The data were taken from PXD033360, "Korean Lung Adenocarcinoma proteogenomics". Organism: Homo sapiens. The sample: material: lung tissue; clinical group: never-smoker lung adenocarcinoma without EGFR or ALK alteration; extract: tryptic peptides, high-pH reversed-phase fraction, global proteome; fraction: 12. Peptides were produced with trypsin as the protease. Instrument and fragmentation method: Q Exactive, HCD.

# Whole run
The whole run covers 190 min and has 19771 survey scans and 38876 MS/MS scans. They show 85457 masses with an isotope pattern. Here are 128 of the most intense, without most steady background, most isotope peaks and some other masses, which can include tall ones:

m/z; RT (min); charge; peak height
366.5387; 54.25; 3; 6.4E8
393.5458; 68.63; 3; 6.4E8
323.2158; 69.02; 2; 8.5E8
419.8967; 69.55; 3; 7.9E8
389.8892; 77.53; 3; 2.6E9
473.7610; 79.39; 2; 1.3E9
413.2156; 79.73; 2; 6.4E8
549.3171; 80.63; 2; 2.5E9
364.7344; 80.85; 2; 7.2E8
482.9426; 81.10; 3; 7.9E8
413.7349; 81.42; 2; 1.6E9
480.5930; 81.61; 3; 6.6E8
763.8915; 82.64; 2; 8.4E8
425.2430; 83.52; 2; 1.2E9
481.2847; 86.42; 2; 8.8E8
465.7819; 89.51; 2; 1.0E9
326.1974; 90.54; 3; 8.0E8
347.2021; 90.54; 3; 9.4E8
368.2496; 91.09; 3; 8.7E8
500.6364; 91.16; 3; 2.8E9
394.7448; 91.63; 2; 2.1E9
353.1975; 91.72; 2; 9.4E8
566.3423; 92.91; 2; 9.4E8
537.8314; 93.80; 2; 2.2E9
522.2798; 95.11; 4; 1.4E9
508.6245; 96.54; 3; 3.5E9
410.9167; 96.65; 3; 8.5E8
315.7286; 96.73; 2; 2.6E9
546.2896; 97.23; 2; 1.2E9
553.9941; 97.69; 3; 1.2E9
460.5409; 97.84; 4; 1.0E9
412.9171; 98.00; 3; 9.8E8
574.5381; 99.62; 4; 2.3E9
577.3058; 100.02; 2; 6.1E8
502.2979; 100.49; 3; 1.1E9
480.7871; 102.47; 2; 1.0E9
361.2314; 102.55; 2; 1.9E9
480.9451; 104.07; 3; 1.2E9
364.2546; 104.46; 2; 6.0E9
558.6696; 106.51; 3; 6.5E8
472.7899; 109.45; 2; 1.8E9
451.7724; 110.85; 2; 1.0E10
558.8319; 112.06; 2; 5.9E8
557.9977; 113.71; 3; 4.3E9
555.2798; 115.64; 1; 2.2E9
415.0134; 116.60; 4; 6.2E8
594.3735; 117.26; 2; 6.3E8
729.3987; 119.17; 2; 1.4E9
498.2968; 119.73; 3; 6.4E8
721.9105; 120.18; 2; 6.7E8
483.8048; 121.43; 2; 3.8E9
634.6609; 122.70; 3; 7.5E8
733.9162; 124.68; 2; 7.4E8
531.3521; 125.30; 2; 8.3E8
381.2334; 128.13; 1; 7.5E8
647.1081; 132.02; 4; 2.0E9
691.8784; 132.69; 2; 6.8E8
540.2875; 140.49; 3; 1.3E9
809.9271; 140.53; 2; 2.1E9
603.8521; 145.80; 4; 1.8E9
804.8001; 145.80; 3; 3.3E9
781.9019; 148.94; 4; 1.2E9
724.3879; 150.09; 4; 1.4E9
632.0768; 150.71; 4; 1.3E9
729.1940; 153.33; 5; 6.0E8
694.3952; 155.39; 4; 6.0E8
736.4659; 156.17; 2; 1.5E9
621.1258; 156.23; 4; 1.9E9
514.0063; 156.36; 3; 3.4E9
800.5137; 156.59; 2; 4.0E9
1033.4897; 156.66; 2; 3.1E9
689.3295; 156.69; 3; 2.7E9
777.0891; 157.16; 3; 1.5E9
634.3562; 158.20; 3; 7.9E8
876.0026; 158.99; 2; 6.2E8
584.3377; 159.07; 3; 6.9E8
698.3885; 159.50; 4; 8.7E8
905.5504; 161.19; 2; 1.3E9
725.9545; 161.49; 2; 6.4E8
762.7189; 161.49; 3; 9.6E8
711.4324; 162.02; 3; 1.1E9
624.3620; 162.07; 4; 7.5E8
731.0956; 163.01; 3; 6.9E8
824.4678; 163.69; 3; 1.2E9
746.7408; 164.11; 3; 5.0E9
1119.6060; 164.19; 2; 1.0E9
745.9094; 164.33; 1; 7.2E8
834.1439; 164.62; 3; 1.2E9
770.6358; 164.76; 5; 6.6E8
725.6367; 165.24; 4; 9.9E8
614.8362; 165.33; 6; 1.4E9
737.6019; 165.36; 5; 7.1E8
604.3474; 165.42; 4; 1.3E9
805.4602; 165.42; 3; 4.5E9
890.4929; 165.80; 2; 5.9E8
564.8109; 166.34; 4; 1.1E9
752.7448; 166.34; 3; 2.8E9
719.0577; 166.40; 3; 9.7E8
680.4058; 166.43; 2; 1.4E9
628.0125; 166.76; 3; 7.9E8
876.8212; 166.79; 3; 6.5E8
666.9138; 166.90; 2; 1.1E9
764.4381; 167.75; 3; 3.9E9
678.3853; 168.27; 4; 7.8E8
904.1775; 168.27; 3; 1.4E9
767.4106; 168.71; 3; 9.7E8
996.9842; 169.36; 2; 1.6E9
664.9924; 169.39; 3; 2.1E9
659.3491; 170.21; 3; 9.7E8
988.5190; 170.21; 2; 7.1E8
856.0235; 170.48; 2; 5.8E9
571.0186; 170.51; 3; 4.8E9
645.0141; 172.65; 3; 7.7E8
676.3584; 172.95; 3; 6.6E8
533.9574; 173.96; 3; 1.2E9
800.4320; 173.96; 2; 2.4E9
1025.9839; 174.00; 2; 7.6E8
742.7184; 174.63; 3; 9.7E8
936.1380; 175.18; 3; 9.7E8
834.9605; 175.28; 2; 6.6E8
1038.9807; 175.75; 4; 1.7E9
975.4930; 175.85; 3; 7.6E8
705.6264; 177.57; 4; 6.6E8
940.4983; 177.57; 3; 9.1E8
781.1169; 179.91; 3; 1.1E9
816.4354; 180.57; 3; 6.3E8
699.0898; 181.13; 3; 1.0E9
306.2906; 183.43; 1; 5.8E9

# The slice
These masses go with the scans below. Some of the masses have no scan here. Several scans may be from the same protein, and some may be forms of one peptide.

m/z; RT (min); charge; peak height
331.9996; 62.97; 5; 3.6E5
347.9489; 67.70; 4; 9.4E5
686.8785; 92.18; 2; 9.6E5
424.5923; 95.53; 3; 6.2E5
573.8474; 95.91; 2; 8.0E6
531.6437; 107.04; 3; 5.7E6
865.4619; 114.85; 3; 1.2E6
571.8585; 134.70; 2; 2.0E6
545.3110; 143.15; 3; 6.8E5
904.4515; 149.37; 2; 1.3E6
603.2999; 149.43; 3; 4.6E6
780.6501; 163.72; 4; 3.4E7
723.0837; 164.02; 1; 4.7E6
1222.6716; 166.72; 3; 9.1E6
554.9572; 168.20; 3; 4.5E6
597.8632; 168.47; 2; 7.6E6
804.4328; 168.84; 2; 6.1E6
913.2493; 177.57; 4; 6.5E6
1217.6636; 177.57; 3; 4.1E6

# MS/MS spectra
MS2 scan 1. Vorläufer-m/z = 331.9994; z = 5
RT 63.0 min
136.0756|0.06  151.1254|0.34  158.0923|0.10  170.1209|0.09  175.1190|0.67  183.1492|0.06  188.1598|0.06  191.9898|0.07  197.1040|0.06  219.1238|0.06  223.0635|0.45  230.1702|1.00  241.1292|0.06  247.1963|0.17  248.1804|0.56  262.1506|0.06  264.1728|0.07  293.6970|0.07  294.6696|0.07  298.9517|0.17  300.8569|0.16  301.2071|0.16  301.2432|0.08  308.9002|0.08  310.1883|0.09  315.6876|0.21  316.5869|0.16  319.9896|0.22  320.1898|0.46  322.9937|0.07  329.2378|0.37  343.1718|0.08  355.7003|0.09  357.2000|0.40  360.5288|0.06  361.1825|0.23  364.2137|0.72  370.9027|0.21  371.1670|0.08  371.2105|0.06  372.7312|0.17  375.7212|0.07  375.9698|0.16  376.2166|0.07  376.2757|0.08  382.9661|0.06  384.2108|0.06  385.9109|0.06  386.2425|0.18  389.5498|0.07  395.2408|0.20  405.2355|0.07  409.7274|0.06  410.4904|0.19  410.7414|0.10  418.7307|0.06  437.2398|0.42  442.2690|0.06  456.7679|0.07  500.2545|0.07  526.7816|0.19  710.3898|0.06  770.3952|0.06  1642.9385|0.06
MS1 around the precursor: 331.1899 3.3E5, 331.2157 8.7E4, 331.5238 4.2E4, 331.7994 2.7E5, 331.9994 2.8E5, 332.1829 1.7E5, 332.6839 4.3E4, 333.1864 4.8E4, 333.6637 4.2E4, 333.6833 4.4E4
Best hit: [+229.1629]-VTRGERPLRGER picked at isotope +1
Certainty: confident, 99%
Protein: Proline-rich protein 12 (PRR12, Q9ULL5)
Annotation:
- 158.09: y1-NH3
- 175.12: y1
- 230.17: cleaved tag
- 293.70: b3++
- 301.24: a1
- 310.19: b6+++
- 315.69: y5++
- 329.24: b1
- 343.17: y3-H2O
- 355.70: y6-NH3++
- 357.20: y9+++
- 361.18: y3
- 364.21: y6++
- 442.27: y7++
- 500.25: y4-NH3
- 526.78: y9-NH3++
- 710.39: y6-NH3

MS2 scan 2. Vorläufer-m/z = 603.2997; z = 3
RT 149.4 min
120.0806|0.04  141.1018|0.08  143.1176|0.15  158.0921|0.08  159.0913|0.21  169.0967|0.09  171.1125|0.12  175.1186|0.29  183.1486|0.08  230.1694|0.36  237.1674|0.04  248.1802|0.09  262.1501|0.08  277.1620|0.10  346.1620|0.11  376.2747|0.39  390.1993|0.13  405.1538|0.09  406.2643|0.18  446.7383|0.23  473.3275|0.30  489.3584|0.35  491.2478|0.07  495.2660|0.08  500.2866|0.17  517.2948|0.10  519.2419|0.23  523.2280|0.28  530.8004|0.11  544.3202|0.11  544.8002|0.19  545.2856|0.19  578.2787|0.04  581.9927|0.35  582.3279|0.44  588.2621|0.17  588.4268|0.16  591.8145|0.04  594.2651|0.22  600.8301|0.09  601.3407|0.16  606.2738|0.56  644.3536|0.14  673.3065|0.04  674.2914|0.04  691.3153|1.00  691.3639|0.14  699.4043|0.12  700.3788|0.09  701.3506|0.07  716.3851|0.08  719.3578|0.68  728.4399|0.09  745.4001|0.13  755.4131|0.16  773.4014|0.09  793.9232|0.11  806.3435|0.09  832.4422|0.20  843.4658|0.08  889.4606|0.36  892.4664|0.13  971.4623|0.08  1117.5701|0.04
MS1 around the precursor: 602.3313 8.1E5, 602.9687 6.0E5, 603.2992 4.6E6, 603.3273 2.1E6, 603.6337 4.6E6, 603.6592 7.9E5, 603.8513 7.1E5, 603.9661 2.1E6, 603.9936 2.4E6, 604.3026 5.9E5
Best hit: [+229.1629]-C[+57.0215]ESLLGLDPATC[+57.0215]SR
Certainty: confident, 99%
Protein: Protein FAM91A1 (FAM91A1, Q658Y4)
Annotation:
- 141.10: int. PA-CO
- 143.12: int. LG-CO
- 158.09: y1-NH3
- 169.10: int. PA
- 171.11: int. LG
- 175.12: y1
- 230.17: cleaved tag
- 262.15: y2
- 346.16: y6++
- 390.20: b1
- 405.15: y3-NH3
- 491.25: a2
- 519.24: b2
- 523.23: y4
- 578.28: a3
- 588.26: b3-H2O
- 594.27: y5
- 606.27: b3
- 673.31: y6-H2O
- 674.29: y6-NH3
- 691.32: y6
- 691.36: a4
- 701.35: b4-H2O
- 719.36: b4
- 806.34: y7
- 832.44: b5
- 889.46: b6
- 1117.57: b8
Looks chimeric with: [+229.1629]-SNNVEM[+15.9949]DWVLK[+229.1629], charge 3, m/z 603.66; its peaks: y1 376.27, y2 489.36, b3 545.29, y3 588.43, b4 644.35, b5 773.40

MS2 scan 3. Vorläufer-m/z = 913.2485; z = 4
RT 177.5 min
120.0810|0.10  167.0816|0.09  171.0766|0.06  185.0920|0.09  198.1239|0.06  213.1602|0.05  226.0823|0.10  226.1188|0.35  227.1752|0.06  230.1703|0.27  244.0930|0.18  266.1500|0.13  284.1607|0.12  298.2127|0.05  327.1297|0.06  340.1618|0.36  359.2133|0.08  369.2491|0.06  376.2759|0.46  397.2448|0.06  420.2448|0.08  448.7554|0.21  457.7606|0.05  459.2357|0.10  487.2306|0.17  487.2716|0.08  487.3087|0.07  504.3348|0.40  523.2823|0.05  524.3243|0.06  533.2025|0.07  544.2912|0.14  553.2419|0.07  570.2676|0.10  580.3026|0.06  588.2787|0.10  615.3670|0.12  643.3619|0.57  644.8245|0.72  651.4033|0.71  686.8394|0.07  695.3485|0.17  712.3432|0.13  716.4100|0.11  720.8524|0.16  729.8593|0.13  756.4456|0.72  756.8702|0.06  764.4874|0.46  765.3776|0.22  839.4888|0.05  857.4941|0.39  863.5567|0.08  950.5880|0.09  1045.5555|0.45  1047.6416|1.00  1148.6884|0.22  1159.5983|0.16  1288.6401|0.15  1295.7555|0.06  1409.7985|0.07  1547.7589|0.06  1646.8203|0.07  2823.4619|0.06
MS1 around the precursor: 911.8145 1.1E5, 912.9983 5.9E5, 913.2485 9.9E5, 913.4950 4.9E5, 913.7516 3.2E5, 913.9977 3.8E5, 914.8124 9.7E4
Best hit: [+229.1629]-EQGVLTGMNETSAVIIAAPQNFTPSVIFQK[+229.1629] picked at isotope +1
Certainty: confident, 98%
Protein: AP-3 complex subunit beta-1 (AP3B1, O00203)
Annotation:
- 120.08: F immonium
- 167.08: int. PS-H2O
- 185.09: int. PS
- 198.12: int. PQ-CO
- 213.16: int. VL
- 226.08: int. NE-H2O
- 226.12: int. PQ
- 227.18: int. II
- 230.17: cleaved tag
- 244.09: int. NE
- 266.15: int. PSV-H2O
- 284.16: int. PSV
- 298.21: int. IIA
- 340.16: int. PQN
- 359.21: b1
- 369.25: int. IIAA
- 376.28: y1
- 397.24: int. PSVI
- 487.23: int. PQNF
- 487.27: b2
- 487.31: y2-NH3
- 504.33: y2
- 524.32: y7++
- 544.29: b3
- 588.28: int. PQNFT
- 615.37: a4
- 643.36: b4
- 651.40: y3
- 756.45: b5
- 764.49: y4
- 839.49: b6-H2O
- 857.49: b6
- 863.56: y5
- 950.59: y6
- 1045.56: b8
- 1047.64: y7
- 1148.69: y8
- 1159.60: b9
- 1288.64: b10
- 1295.76: y9
- 1409.80: y10
- 1547.76: b13
- 1646.82: b14

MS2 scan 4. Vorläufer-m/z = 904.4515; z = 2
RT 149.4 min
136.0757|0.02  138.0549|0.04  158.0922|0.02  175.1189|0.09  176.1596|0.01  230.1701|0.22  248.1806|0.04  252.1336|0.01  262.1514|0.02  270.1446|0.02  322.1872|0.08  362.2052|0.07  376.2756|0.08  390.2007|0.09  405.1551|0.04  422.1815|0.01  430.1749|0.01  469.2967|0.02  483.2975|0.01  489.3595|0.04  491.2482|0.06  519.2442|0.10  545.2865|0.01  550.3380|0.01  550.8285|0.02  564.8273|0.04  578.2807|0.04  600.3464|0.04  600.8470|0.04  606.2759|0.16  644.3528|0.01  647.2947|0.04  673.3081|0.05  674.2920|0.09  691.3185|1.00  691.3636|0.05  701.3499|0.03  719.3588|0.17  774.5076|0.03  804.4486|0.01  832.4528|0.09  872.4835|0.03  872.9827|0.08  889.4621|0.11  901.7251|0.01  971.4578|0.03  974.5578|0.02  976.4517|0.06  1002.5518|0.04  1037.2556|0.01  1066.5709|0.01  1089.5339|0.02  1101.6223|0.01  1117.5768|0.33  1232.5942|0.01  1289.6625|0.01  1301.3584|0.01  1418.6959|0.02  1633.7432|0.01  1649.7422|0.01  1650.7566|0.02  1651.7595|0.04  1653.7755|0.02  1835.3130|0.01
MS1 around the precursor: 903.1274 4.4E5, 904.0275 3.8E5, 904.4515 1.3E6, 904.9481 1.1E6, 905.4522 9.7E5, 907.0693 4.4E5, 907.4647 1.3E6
Same neutral mass as scan 2, at another charge and at about the same time. Recurring here: scan 2's b2, b3, b4, b6, b8, y1, y2 and y6.
Best hit: [+229.1629]-C[+57.0215]ESLLGLDPATC[+57.0215]SR
Certainty: confident, 99%
Protein: Protein FAM91A1 (FAM91A1, Q658Y4)
Annotation:
- 158.09: y1-NH3
- 175.12: y1
- 230.17: cleaved tag
- 252.13: int. PAT-H2O
- 262.15: y2
- 270.14: int. PAT
- 362.21: a1
- 390.20: b1
- 405.16: y3-NH3
- 422.18: y3
- 430.17: int. PATC[+57.0215]
- 491.25: a2
- 519.24: b2
- 578.28: a3
- 606.28: b3
- 673.31: y6-H2O
- 674.29: y6-NH3
- 691.32: y6
- 691.36: a4
- 701.35: b4-H2O
- 719.36: b4
- 889.46: b6
- 974.56: a7
- 976.45: y9
- 1002.55: b7
- 1089.53: y10
- 1117.58: b8
- 1289.66: y12
- 1418.70: y13

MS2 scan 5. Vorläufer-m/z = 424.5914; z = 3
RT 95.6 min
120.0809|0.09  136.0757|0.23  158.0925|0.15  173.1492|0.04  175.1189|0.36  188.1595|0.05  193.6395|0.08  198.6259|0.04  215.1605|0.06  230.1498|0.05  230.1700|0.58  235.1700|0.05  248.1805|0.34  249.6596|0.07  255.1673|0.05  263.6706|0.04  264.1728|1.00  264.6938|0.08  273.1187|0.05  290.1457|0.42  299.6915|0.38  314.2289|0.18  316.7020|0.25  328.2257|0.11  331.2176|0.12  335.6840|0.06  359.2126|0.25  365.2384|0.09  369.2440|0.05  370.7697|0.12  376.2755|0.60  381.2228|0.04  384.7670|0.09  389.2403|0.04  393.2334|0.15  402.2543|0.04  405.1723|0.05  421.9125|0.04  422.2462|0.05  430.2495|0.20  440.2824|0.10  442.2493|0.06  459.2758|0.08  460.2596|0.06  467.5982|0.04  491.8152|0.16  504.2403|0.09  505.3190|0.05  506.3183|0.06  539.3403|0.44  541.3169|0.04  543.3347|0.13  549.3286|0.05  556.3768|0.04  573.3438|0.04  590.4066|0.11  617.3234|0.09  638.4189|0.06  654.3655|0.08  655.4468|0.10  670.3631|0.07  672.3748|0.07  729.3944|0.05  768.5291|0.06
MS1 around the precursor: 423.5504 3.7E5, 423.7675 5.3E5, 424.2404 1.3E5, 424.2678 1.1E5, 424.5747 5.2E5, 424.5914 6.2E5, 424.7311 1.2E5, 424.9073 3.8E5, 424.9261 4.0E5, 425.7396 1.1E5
Best hit: [+229.1629]-RAVVIVDDR
Certainty: confident, 99%
Protein: Splicing factor, proline- and glutamine-rich (SFPQ, P23246) (or a close relative)
Annotation:
- 158.09: y1-NH3
- 175.12: y1
- 193.64: b1++
- 230.17: cleaved tag
- 273.12: y2-NH3
- 290.15: y2
- 328.23: b4++
- 384.77: b5++
- 405.17: y3
- 440.28: b2-NH3
- 491.82: b7++
- 504.24: y4
- 549.33: b8++
- 556.38: b3
- 617.32: y5
- 638.42: b4-NH3
- 655.45: b4
- 768.53: b5

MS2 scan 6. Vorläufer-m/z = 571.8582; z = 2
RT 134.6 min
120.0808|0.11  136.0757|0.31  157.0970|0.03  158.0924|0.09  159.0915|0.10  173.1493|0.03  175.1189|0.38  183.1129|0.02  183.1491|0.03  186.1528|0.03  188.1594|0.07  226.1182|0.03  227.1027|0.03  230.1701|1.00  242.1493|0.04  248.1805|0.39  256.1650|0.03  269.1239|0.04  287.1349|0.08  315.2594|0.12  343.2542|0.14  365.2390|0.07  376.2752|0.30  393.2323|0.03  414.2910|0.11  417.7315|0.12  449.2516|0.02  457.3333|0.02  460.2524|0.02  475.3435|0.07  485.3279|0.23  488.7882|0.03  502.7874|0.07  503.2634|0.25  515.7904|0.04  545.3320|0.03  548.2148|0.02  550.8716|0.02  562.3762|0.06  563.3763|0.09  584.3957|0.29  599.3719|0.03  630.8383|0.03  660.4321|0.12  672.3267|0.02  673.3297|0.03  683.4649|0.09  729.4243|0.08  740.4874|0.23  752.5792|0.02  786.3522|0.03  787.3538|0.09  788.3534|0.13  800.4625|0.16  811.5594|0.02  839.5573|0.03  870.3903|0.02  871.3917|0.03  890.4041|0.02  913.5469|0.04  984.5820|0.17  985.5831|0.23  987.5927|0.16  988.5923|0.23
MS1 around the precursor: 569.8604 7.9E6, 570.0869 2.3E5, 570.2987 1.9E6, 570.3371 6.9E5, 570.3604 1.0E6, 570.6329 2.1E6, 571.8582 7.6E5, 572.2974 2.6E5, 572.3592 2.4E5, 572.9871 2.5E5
Best hit: [+229.1629]-LAAVVGVER
Certainty: confident, 99%
Protein: U3 small nucleolar RNA-associated protein 25 homolog (UTP25, Q68CQ4)
Annotation:
- 158.09: y1-NH3
- 175.12: y1
- 230.17: cleaved tag
- 242.15: int. AAV
- 256.17: int. VVG
- 287.13: y2-NH3
- 315.26: a1
- 343.25: b1
- 414.29: b2
- 457.33: a3
- 460.25: y4
- 485.33: b3
- 584.40: b4
- 683.46: b5
- 729.42: y7
- 740.49: b6
- 800.46: y8
- 811.56: a7
- 839.56: b7

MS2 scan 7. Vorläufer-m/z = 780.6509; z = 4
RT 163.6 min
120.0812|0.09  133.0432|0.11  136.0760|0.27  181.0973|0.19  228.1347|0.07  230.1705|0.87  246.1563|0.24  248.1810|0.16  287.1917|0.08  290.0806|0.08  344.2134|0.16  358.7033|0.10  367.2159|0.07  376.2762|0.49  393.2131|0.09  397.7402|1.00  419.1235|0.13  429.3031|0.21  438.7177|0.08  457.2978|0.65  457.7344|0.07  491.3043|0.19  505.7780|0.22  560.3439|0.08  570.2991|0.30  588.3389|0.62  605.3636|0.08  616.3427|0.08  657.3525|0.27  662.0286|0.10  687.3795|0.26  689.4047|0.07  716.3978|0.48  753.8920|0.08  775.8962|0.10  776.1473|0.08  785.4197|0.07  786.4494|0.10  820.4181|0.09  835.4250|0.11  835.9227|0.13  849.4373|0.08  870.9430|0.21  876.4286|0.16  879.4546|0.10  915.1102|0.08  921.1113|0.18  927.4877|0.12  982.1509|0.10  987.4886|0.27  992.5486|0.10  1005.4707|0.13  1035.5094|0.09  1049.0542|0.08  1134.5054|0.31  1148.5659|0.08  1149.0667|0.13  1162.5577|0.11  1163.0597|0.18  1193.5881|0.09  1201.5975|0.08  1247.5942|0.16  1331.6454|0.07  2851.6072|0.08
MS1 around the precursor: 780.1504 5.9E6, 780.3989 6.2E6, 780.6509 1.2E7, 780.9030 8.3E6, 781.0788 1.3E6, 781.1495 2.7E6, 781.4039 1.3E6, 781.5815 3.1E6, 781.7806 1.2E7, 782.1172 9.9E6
Best hit: [+229.1629]-GGLMQC[+57.0215]EELIAYLRDESEFRDK[+229.1629] picked at isotope +2
Certainty: confident, 99%
Protein: Integrin alpha-V (ITGAV, P06756)
Annotation:
- 120.08: F immonium
- 133.04: C(cam) immonium
- 136.08: Y immonium
- 230.17: cleaved tag
- 246.16: y2++
- 287.19: b1
- 290.08: int. C[+57.0215]E
- 344.21: b2
- 376.28: y1
- 397.74: y4++
- 419.12: int. C[+57.0215]EE
- 429.30: a3
- 457.30: b3
- 491.30: y2
- 505.78: y6++
- 560.34: a4
- 570.30: y7++
- 588.34: b4
- 662.03: y14+++
- 716.40: b5
- 753.89: y10-NH3++
- 775.90: p-NH3++++
- 776.15: p-NH3++++ isotope
- 835.43: y11-NH3++
- 835.92: y11-NH3++ isotope
- 870.94: y12-NH3++
- 876.43: b6
- 879.45: y12++
- 927.49: y13-NH3++
- 992.55: y14++
- 1005.47: b7
- 1134.51: b8
- 1162.56: b18++
- 1163.06: b18++ isotope
- 1201.60: y17++
- 1247.59: b9

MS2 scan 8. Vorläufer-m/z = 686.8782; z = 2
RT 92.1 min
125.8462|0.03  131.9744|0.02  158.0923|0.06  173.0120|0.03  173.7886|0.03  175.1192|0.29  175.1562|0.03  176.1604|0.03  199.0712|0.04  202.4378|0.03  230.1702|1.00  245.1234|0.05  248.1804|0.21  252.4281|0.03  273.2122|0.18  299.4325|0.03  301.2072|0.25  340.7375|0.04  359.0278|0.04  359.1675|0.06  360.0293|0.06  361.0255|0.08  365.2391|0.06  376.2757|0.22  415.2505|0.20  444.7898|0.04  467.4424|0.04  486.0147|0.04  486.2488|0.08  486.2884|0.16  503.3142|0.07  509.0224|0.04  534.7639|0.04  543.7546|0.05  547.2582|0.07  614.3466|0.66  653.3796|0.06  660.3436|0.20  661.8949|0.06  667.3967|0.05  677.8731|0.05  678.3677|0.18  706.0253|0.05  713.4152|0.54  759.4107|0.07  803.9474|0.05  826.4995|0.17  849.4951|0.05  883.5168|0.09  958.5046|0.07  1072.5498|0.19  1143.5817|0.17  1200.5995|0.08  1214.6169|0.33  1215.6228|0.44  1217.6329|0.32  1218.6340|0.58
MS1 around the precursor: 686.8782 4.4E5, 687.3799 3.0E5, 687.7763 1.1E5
Best hit: [+229.1629]-ANAQVLGNNSR
Certainty: confident, 99%
Protein: U3 small nucleolar RNA-associated protein 25 homolog (UTP25, Q68CQ4)
Annotation:
- 158.09: y1-NH3
- 175.12: y1
- 230.17: cleaved tag
- 245.12: y2-NH3
- 273.21: a1
- 301.21: b1
- 359.17: y3-NH3
- 415.25: b2
- 486.29: b3
- 547.26: y5
- 614.35: b4
- 660.34: y6
- 677.87: p-H2O++
- 678.37: p-NH3++
- 713.42: b5
- 759.41: y7
- 826.50: b6
- 883.52: b7
- 958.50: y9
- 1072.55: y10

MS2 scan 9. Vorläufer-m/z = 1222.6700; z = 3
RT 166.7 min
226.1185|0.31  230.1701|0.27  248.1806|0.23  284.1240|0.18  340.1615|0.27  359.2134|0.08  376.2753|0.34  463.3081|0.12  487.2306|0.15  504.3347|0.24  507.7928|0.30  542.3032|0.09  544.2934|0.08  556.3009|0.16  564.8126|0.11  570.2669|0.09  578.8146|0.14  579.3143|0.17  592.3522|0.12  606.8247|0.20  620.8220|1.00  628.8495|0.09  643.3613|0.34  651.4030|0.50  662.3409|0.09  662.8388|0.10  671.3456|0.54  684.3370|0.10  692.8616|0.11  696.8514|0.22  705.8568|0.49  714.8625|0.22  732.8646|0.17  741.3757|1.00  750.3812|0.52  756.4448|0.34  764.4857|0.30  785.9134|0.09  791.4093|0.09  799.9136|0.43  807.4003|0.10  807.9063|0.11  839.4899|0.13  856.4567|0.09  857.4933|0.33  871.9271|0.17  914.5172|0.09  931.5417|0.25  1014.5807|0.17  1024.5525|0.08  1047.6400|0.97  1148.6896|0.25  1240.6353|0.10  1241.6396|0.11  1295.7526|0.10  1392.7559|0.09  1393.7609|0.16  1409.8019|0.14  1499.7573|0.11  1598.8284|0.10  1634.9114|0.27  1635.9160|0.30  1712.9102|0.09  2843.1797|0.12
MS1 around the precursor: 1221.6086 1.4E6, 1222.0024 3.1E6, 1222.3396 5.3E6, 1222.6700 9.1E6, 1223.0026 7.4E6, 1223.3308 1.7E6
Best hit: [+229.1629]-EQGVLTGM[+15.9949]NETSAVIIAAPQNFTPSVIFQK[+229.1629] picked at isotope +1
Certainty: fairly confident, 85%
Alternative assignments: [+229.1629]-EQGVLTGM[+15.9949]N[+0.9840]ETSAVIIAAPQNFTPSVIFQK[+229.1629] (doubtful, 5%)
Deamidation and a 13C precursor both add about 1 Da.
Protein: AP-3 complex subunit beta-1 (AP3B1, O00203)
Annotation under the best match:
- 230.17: cleaved tag
- 340.16: int. PQN
- 359.21: b1
- 376.28: y1
- 487.23: int. PQNF
- 504.33: y2
- 544.29: b3
- 643.36: b4
- 651.40: y3
- 756.44: b5
- 764.49: y4
- 839.49: b6-H2O
- 857.49: b6
- 914.52: b7
- 1047.64: y7
- 1148.69: y8
- 1240.64: b10-CH4SO
- 1241.64: b10-CH4SO isotope
- 1295.75: y9
- 1409.80: y10
- 1499.76: b13-CH4SO
- 1598.83: b14-CH4SO
- 1634.91: y12
- 1635.92: y12 isotope

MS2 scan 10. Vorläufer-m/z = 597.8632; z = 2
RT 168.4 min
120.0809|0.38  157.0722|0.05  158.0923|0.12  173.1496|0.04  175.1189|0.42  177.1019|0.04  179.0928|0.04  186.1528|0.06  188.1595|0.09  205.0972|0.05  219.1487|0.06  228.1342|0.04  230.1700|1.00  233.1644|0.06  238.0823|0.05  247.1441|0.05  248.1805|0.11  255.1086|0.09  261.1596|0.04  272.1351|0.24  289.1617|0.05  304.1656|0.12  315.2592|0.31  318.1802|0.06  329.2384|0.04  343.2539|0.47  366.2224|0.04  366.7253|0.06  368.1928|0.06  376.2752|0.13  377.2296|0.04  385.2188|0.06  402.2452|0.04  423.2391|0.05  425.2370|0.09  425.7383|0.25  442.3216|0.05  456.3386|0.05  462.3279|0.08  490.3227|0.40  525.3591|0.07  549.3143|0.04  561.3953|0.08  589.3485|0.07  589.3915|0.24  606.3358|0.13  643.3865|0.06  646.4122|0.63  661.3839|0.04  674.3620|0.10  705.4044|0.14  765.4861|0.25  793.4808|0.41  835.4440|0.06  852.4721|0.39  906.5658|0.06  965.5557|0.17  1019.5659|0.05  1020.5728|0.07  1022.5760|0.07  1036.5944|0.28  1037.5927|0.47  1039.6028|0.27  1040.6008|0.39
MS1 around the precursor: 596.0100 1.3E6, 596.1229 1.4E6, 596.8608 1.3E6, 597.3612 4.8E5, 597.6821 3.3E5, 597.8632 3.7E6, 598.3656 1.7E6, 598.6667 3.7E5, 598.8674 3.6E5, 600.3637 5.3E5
Best hit: [+229.1629]-LFVGFLNR
Certainty: confident, 99%
Protein: Sphingomyelin phosphodiesterase 4 (SMPD4, Q9NXE4)
Annotation:
- 120.08: F immonium
- 158.09: y1-NH3
- 175.12: y1
- 177.10: int. GF-CO
- 205.10: int. GF
- 219.15: int. FV-CO
- 228.13: int. LN
- 230.17: cleaved tag
- 233.16: int. FL-CO
- 247.14: int. FV
- 261.16: int. FL
- 272.14: y2-NH3
- 289.16: y2
- 304.17: int. FVG
- 315.26: a1
- 318.18: int. GFL
- 343.25: b1
- 385.22: y3-NH3
- 402.25: y3
- 462.33: a2
- 490.32: b2
- 549.31: y4
- 561.40: a3
- 589.35: p-NH3++
- 589.39: b3
- 606.34: y5
- 646.41: b4
- 705.40: y6
- 765.49: a5
- 793.48: b5
- 835.44: y7-NH3
- 852.47: y7
- 906.57: b6

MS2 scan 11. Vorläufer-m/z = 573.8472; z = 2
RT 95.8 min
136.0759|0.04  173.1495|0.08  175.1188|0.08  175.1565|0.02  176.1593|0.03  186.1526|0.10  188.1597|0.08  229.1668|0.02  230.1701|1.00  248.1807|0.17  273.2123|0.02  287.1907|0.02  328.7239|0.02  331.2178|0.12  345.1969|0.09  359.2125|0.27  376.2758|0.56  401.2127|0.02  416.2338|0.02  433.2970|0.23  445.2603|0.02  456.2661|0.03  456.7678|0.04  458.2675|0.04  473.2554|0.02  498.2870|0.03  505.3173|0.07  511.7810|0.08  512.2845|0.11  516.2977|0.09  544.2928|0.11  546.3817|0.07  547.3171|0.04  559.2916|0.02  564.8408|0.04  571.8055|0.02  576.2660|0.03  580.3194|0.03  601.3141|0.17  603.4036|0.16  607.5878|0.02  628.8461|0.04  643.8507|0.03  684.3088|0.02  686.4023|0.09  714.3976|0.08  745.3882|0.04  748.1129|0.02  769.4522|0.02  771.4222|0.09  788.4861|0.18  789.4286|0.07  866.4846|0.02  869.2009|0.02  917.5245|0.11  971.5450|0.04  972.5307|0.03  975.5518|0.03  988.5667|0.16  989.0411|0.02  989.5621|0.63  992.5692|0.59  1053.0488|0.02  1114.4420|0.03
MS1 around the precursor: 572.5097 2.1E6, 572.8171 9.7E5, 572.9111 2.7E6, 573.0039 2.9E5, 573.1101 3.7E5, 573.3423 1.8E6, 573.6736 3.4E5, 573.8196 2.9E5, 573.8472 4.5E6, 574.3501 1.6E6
Best hit: [+229.1629]-EGQGLGK[+229.1629]
Certainty: confident, 99%
Protein: Splicing factor 45 (RBM17, Q96I25)
Annotation:
- 230.17: cleaved tag
- 331.22: a1
- 359.21: b1
- 376.28: y1
- 416.23: b2
- 433.30: y2
- 516.30: a3
- 544.29: b3
- 546.38: y3
- 564.84: p-H2O++
- 601.31: b4
- 603.40: y4
- 686.40: a5
- 714.40: b5
- 771.42: b6
- 788.49: y6

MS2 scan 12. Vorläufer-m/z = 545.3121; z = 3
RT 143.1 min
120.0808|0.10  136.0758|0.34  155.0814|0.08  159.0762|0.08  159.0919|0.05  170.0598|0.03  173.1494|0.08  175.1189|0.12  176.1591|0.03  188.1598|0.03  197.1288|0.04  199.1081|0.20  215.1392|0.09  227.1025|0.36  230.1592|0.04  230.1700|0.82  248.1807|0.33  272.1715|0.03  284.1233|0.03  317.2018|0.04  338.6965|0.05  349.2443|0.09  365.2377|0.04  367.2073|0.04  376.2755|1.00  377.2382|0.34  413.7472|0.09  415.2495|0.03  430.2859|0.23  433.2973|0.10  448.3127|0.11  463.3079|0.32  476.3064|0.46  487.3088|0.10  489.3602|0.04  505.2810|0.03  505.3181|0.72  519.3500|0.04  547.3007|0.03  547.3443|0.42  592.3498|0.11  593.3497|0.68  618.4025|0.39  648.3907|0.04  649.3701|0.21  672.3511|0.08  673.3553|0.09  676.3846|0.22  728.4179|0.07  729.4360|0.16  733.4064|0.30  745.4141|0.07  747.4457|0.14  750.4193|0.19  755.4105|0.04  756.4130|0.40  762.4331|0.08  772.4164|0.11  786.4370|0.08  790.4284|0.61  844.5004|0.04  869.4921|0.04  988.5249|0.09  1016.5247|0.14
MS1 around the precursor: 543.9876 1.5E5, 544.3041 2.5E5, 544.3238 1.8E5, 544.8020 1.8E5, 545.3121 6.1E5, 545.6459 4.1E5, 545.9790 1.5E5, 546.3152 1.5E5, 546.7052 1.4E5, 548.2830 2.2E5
Best hit: [+229.1629]-FVAEGGPELEK[+229.1629]
Certainty: confident, 99%
Protein: SURP and G-patch domain-containing protein 1 (SUGP1, Q8IWZ8)
Annotation:
- 120.08: F immonium
- 155.08: int. GP
- 199.11: int. PE-CO
- 227.10: int. PE
- 230.17: cleaved tag
- 284.12: int. GPE
- 349.24: a1
- 376.28: y1
- 377.24: b1
- 413.75: y5-H2O++
- 448.31: a2
- 476.31: b2
- 487.31: y2-H2O
- 505.32: y2
- 519.35: a3
- 547.34: b3
- 618.40: y3
- 648.39: a4
- 676.38: b4
- 729.44: y4-H2O
- 733.41: b5
- 747.45: y4
- 762.43: a6
- 772.42: b6-H2O
- 790.43: b6
- 844.50: y5
- 988.52: a8
- 1016.52: b8

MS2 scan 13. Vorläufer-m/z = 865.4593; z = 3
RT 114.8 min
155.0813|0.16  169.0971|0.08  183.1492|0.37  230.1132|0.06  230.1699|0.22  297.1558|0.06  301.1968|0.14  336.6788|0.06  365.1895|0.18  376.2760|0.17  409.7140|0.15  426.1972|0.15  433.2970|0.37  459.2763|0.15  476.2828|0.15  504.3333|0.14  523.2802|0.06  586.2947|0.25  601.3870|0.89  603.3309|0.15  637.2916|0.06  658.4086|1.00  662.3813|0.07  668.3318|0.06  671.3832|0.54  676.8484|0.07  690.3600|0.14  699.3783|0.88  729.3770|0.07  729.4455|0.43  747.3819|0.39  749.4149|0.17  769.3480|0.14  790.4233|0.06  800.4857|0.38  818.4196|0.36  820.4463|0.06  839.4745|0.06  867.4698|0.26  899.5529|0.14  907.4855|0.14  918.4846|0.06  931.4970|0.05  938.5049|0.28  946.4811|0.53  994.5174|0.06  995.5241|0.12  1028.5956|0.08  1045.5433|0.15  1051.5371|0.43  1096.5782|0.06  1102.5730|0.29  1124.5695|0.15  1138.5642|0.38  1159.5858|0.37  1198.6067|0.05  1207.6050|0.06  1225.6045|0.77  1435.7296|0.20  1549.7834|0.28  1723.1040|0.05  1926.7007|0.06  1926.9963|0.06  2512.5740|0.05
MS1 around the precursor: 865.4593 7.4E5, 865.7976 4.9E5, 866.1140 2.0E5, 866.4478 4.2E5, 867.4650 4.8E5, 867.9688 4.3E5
Best hit: RVENSIPAAGETQNVEVAAGPAGK[+229.1629]
Certainty: confident, 99%
Protein: Spliceosome associated factor 3, U4/U6 recycling protein (SART3, Q15020)
Annotation:
- 155.08: int. GP
- 169.10: int. PA
- 230.11: int. TQ
- 230.17: cleaved tag
- 297.16: int. PAAG
- 301.20: y4++
- 376.28: y1
- 426.20: int. PAAGE
- 433.30: y2
- 504.33: y3
- 586.29: b5
- 601.39: y4
- 658.41: y5
- 668.33: b13-H2O++
- 671.38: a6
- 699.38: b6
- 729.45: y6
- 800.49: y7
- 839.47: a8
- 867.47: b8
- 899.55: y8
- 938.50: b9
- 995.52: b10
- 1028.60: y9
- 1096.58: y21-H2O++
- 1124.57: b11
- 1207.61: b12-H2O

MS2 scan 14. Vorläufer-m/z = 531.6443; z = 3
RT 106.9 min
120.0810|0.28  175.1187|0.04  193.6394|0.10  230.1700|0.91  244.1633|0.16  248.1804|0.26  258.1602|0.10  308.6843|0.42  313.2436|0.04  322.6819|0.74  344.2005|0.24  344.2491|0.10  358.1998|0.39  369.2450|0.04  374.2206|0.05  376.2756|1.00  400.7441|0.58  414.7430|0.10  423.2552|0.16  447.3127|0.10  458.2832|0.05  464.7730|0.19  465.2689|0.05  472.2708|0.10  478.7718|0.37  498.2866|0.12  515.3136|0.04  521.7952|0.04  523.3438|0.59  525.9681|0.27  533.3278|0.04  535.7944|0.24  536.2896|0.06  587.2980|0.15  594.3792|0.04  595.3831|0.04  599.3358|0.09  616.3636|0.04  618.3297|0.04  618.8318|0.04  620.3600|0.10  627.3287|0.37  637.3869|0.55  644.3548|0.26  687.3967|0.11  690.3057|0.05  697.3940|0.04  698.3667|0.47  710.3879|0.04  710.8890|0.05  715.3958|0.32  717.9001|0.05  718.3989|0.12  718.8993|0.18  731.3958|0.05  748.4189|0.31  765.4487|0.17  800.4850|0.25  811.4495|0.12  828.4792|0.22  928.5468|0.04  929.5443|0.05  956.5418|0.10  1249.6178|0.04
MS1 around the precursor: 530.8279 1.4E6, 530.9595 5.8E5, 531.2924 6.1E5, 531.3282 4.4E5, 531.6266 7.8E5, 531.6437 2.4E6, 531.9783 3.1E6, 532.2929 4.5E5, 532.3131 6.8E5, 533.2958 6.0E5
Best hit: [+229.1629]-REEAIQNFK[+229.1629]
Certainty: confident, 99%
Protein: Transcription elongation regulator 1 (TCERG1, O14776)
Annotation:
- 120.08: F immonium
- 193.64: b1++
- 230.17: cleaved tag
- 258.16: b2++
- 322.68: b3++
- 358.20: b4++
- 376.28: y1
- 414.74: b5++
- 478.77: b6++
- 498.29: b2-NH3
- 515.31: b2
- 523.34: y2
- 525.97: p-NH3+++
- 535.79: b7++
- 616.36: a3
- 620.36: y3-NH3
- 627.33: b3-NH3
- 637.39: y3
- 644.35: b3
- 687.40: a4
- 698.37: b4-NH3
- 715.40: b4
- 748.42: y4-NH3
- 765.45: y4
- 800.49: a5
- 811.45: b5-NH3
- 828.48: b5
- 928.55: a6
- 929.54: a6 isotope
- 956.54: b6

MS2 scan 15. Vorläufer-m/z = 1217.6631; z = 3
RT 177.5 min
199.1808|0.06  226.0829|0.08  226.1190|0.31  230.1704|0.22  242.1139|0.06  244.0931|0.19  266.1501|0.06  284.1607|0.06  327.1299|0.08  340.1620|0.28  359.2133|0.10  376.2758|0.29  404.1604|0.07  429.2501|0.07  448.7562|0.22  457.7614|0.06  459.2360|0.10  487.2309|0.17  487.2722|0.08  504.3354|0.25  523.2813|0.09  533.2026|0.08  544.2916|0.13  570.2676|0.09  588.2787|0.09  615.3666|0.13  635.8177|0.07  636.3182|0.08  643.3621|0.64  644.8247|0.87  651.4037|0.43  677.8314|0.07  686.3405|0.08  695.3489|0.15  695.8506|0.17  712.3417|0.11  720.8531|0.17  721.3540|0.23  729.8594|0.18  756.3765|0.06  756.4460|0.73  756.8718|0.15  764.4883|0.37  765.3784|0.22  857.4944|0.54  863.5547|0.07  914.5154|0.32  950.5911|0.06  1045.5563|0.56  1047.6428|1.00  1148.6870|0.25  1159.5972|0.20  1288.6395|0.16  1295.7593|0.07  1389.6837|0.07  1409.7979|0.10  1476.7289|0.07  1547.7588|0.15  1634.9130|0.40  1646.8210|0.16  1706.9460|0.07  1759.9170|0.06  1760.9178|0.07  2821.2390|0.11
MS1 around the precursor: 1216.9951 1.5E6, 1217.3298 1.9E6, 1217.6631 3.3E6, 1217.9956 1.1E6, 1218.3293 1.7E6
Best hit: [+229.1629]-EQGVLTGMNETSAVIIAAPQNFTPSVIFQK[+229.1629] picked at isotope +2
Certainty: confident, 99%
Protein: AP-3 complex subunit beta-1 (AP3B1, O00203)
Annotation:
- 226.08: int. NE-H2O
- 226.12: int. PQ
- 230.17: cleaved tag
- 244.09: int. NE
- 266.15: int. PSV-H2O
- 284.16: int. PSV
- 340.16: int. PQN
- 359.21: b1
- 376.28: y1
- 404.16: int. TGMN
- 487.23: int. PQNF
- 487.27: b2
- 504.34: y2
- 544.29: b3
- 588.28: int. PQNFT
- 615.37: a4
- 643.36: b4
- 651.40: y3
- 756.45: b5
- 764.49: y4
- 857.49: b6
- 863.55: y5
- 914.52: b7
- 950.59: y6
- 1045.56: b8
- 1047.64: y7
- 1148.69: y8
- 1159.60: b9
- 1288.64: b10
- 1295.76: y9
- 1389.68: b11
- 1409.80: y10
- 1476.73: b12
- 1547.76: b13
- 1634.91: y12
- 1646.82: b14
- 1759.92: b15
- 1760.92: b15 isotope

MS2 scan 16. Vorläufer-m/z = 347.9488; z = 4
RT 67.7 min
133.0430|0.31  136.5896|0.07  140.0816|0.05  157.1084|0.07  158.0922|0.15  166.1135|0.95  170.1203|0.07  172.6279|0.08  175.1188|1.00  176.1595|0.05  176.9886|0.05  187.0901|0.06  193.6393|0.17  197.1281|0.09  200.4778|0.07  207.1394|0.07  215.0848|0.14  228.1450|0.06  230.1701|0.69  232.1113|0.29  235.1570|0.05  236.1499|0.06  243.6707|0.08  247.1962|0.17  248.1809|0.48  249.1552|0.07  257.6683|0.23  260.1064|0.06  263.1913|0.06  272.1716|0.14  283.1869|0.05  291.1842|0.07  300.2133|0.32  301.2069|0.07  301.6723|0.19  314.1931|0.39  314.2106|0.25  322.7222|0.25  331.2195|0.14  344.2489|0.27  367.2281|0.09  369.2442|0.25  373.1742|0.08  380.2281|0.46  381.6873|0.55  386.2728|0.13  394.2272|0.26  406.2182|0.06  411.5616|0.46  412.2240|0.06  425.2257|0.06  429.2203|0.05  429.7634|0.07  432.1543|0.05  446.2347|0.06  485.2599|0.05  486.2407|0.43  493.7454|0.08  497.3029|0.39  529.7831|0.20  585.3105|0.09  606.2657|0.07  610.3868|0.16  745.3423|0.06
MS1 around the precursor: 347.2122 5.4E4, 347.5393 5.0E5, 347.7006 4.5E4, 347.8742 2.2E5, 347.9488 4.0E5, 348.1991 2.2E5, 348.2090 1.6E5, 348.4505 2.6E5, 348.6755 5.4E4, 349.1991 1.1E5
Best hit: [+229.1629]-RQIC[+57.0215]VGDRR
Certainty: confident, 99%
Protein: Cathepsin G (CTSG, P08311)
Annotation:
- 133.04: C(cam) immonium
- 157.11: y1-H2O
- 158.09: y1-NH3
- 166.11: y2++
- 175.12: y1
- 193.64: b1++
- 230.17: cleaved tag
- 232.11: int. C[+57.0215]V-CO
- 249.16: b2-NH3++
- 257.67: b2++
- 260.11: int. C[+57.0215]V
- 301.67: y5++
- 314.19: y2-NH3
- 314.21: b3++
- 331.22: y2
- 373.17: y6-NH3++
- 381.69: y6++
- 386.27: b1
- 394.23: b4++
- 429.22: y3-NH3
- 432.15: int. C[+57.0215]VGD
- 485.26: y4-H2O
- 486.24: y4-NH3
- 493.75: y8-NH3++
- 497.30: b2-NH3
- 529.78: b7++
- 585.31: y5-NH3
- 610.39: b3-NH3
- 745.34: y6-NH3

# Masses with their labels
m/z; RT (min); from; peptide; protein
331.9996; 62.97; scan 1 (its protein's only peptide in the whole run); [+229.1629]-VTRGERPLRGER picked at isotope +1; PRR12 (rests on one peptide)
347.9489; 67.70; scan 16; [+229.1629]-RQIC[+57.0215]VGDRR; CTSG
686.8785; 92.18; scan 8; [+229.1629]-ANAQVLGNNSR; UTP25
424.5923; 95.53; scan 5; [+229.1629]-RAVVIVDDR; SFPQ (or a close relative)
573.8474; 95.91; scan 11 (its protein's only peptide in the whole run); [+229.1629]-EGQGLGK[+229.1629]; RBM17 (rests on one peptide)
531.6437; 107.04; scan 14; [+229.1629]-REEAIQNFK[+229.1629]; TCERG1
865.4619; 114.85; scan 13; RVENSIPAAGETQNVEVAAGPAGK[+229.1629]; SART3
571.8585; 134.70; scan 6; [+229.1629]-LAAVVGVER; UTP25
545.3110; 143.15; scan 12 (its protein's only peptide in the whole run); [+229.1629]-FVAEGGPELEK[+229.1629]; SUGP1 (rests on one peptide)
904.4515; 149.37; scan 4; [+229.1629]-C[+57.0215]ESLLGLDPATC[+57.0215]SR; FAM91A1
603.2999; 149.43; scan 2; [+229.1629]-C[+57.0215]ESLLGLDPATC[+57.0215]SR; FAM91A1
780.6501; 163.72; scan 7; [+229.1629]-GGLMQC[+57.0215]EELIAYLRDESEFRDK[+229.1629] picked at isotope +2; ITGAV
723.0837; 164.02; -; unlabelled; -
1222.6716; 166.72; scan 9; [+229.1629]-EQGVLTGM[+15.9949]NETSAVIIAAPQNFTPSVIFQK[+229.1629] picked at isotope +1; AP3B1
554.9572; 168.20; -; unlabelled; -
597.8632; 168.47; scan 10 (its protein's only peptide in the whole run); [+229.1629]-LFVGFLNR; SMPD4 (rests on one peptide)
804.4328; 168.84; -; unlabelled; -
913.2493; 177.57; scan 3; [+229.1629]-EQGVLTGMNETSAVIIAAPQNFTPSVIFQK[+229.1629] picked at isotope +1; AP3B1
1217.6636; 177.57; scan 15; [+229.1629]-EQGVLTGMNETSAVIIAAPQNFTPSVIFQK[+229.1629] picked at isotope +2; AP3B1

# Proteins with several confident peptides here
- Scans 6 and 8: 2 peptides of U3 small nucleolar RNA-associated protein 25 homolog (UTP25, Q68CQ4). These scans cover residues 321-331 and 729-737 of its 756 residues.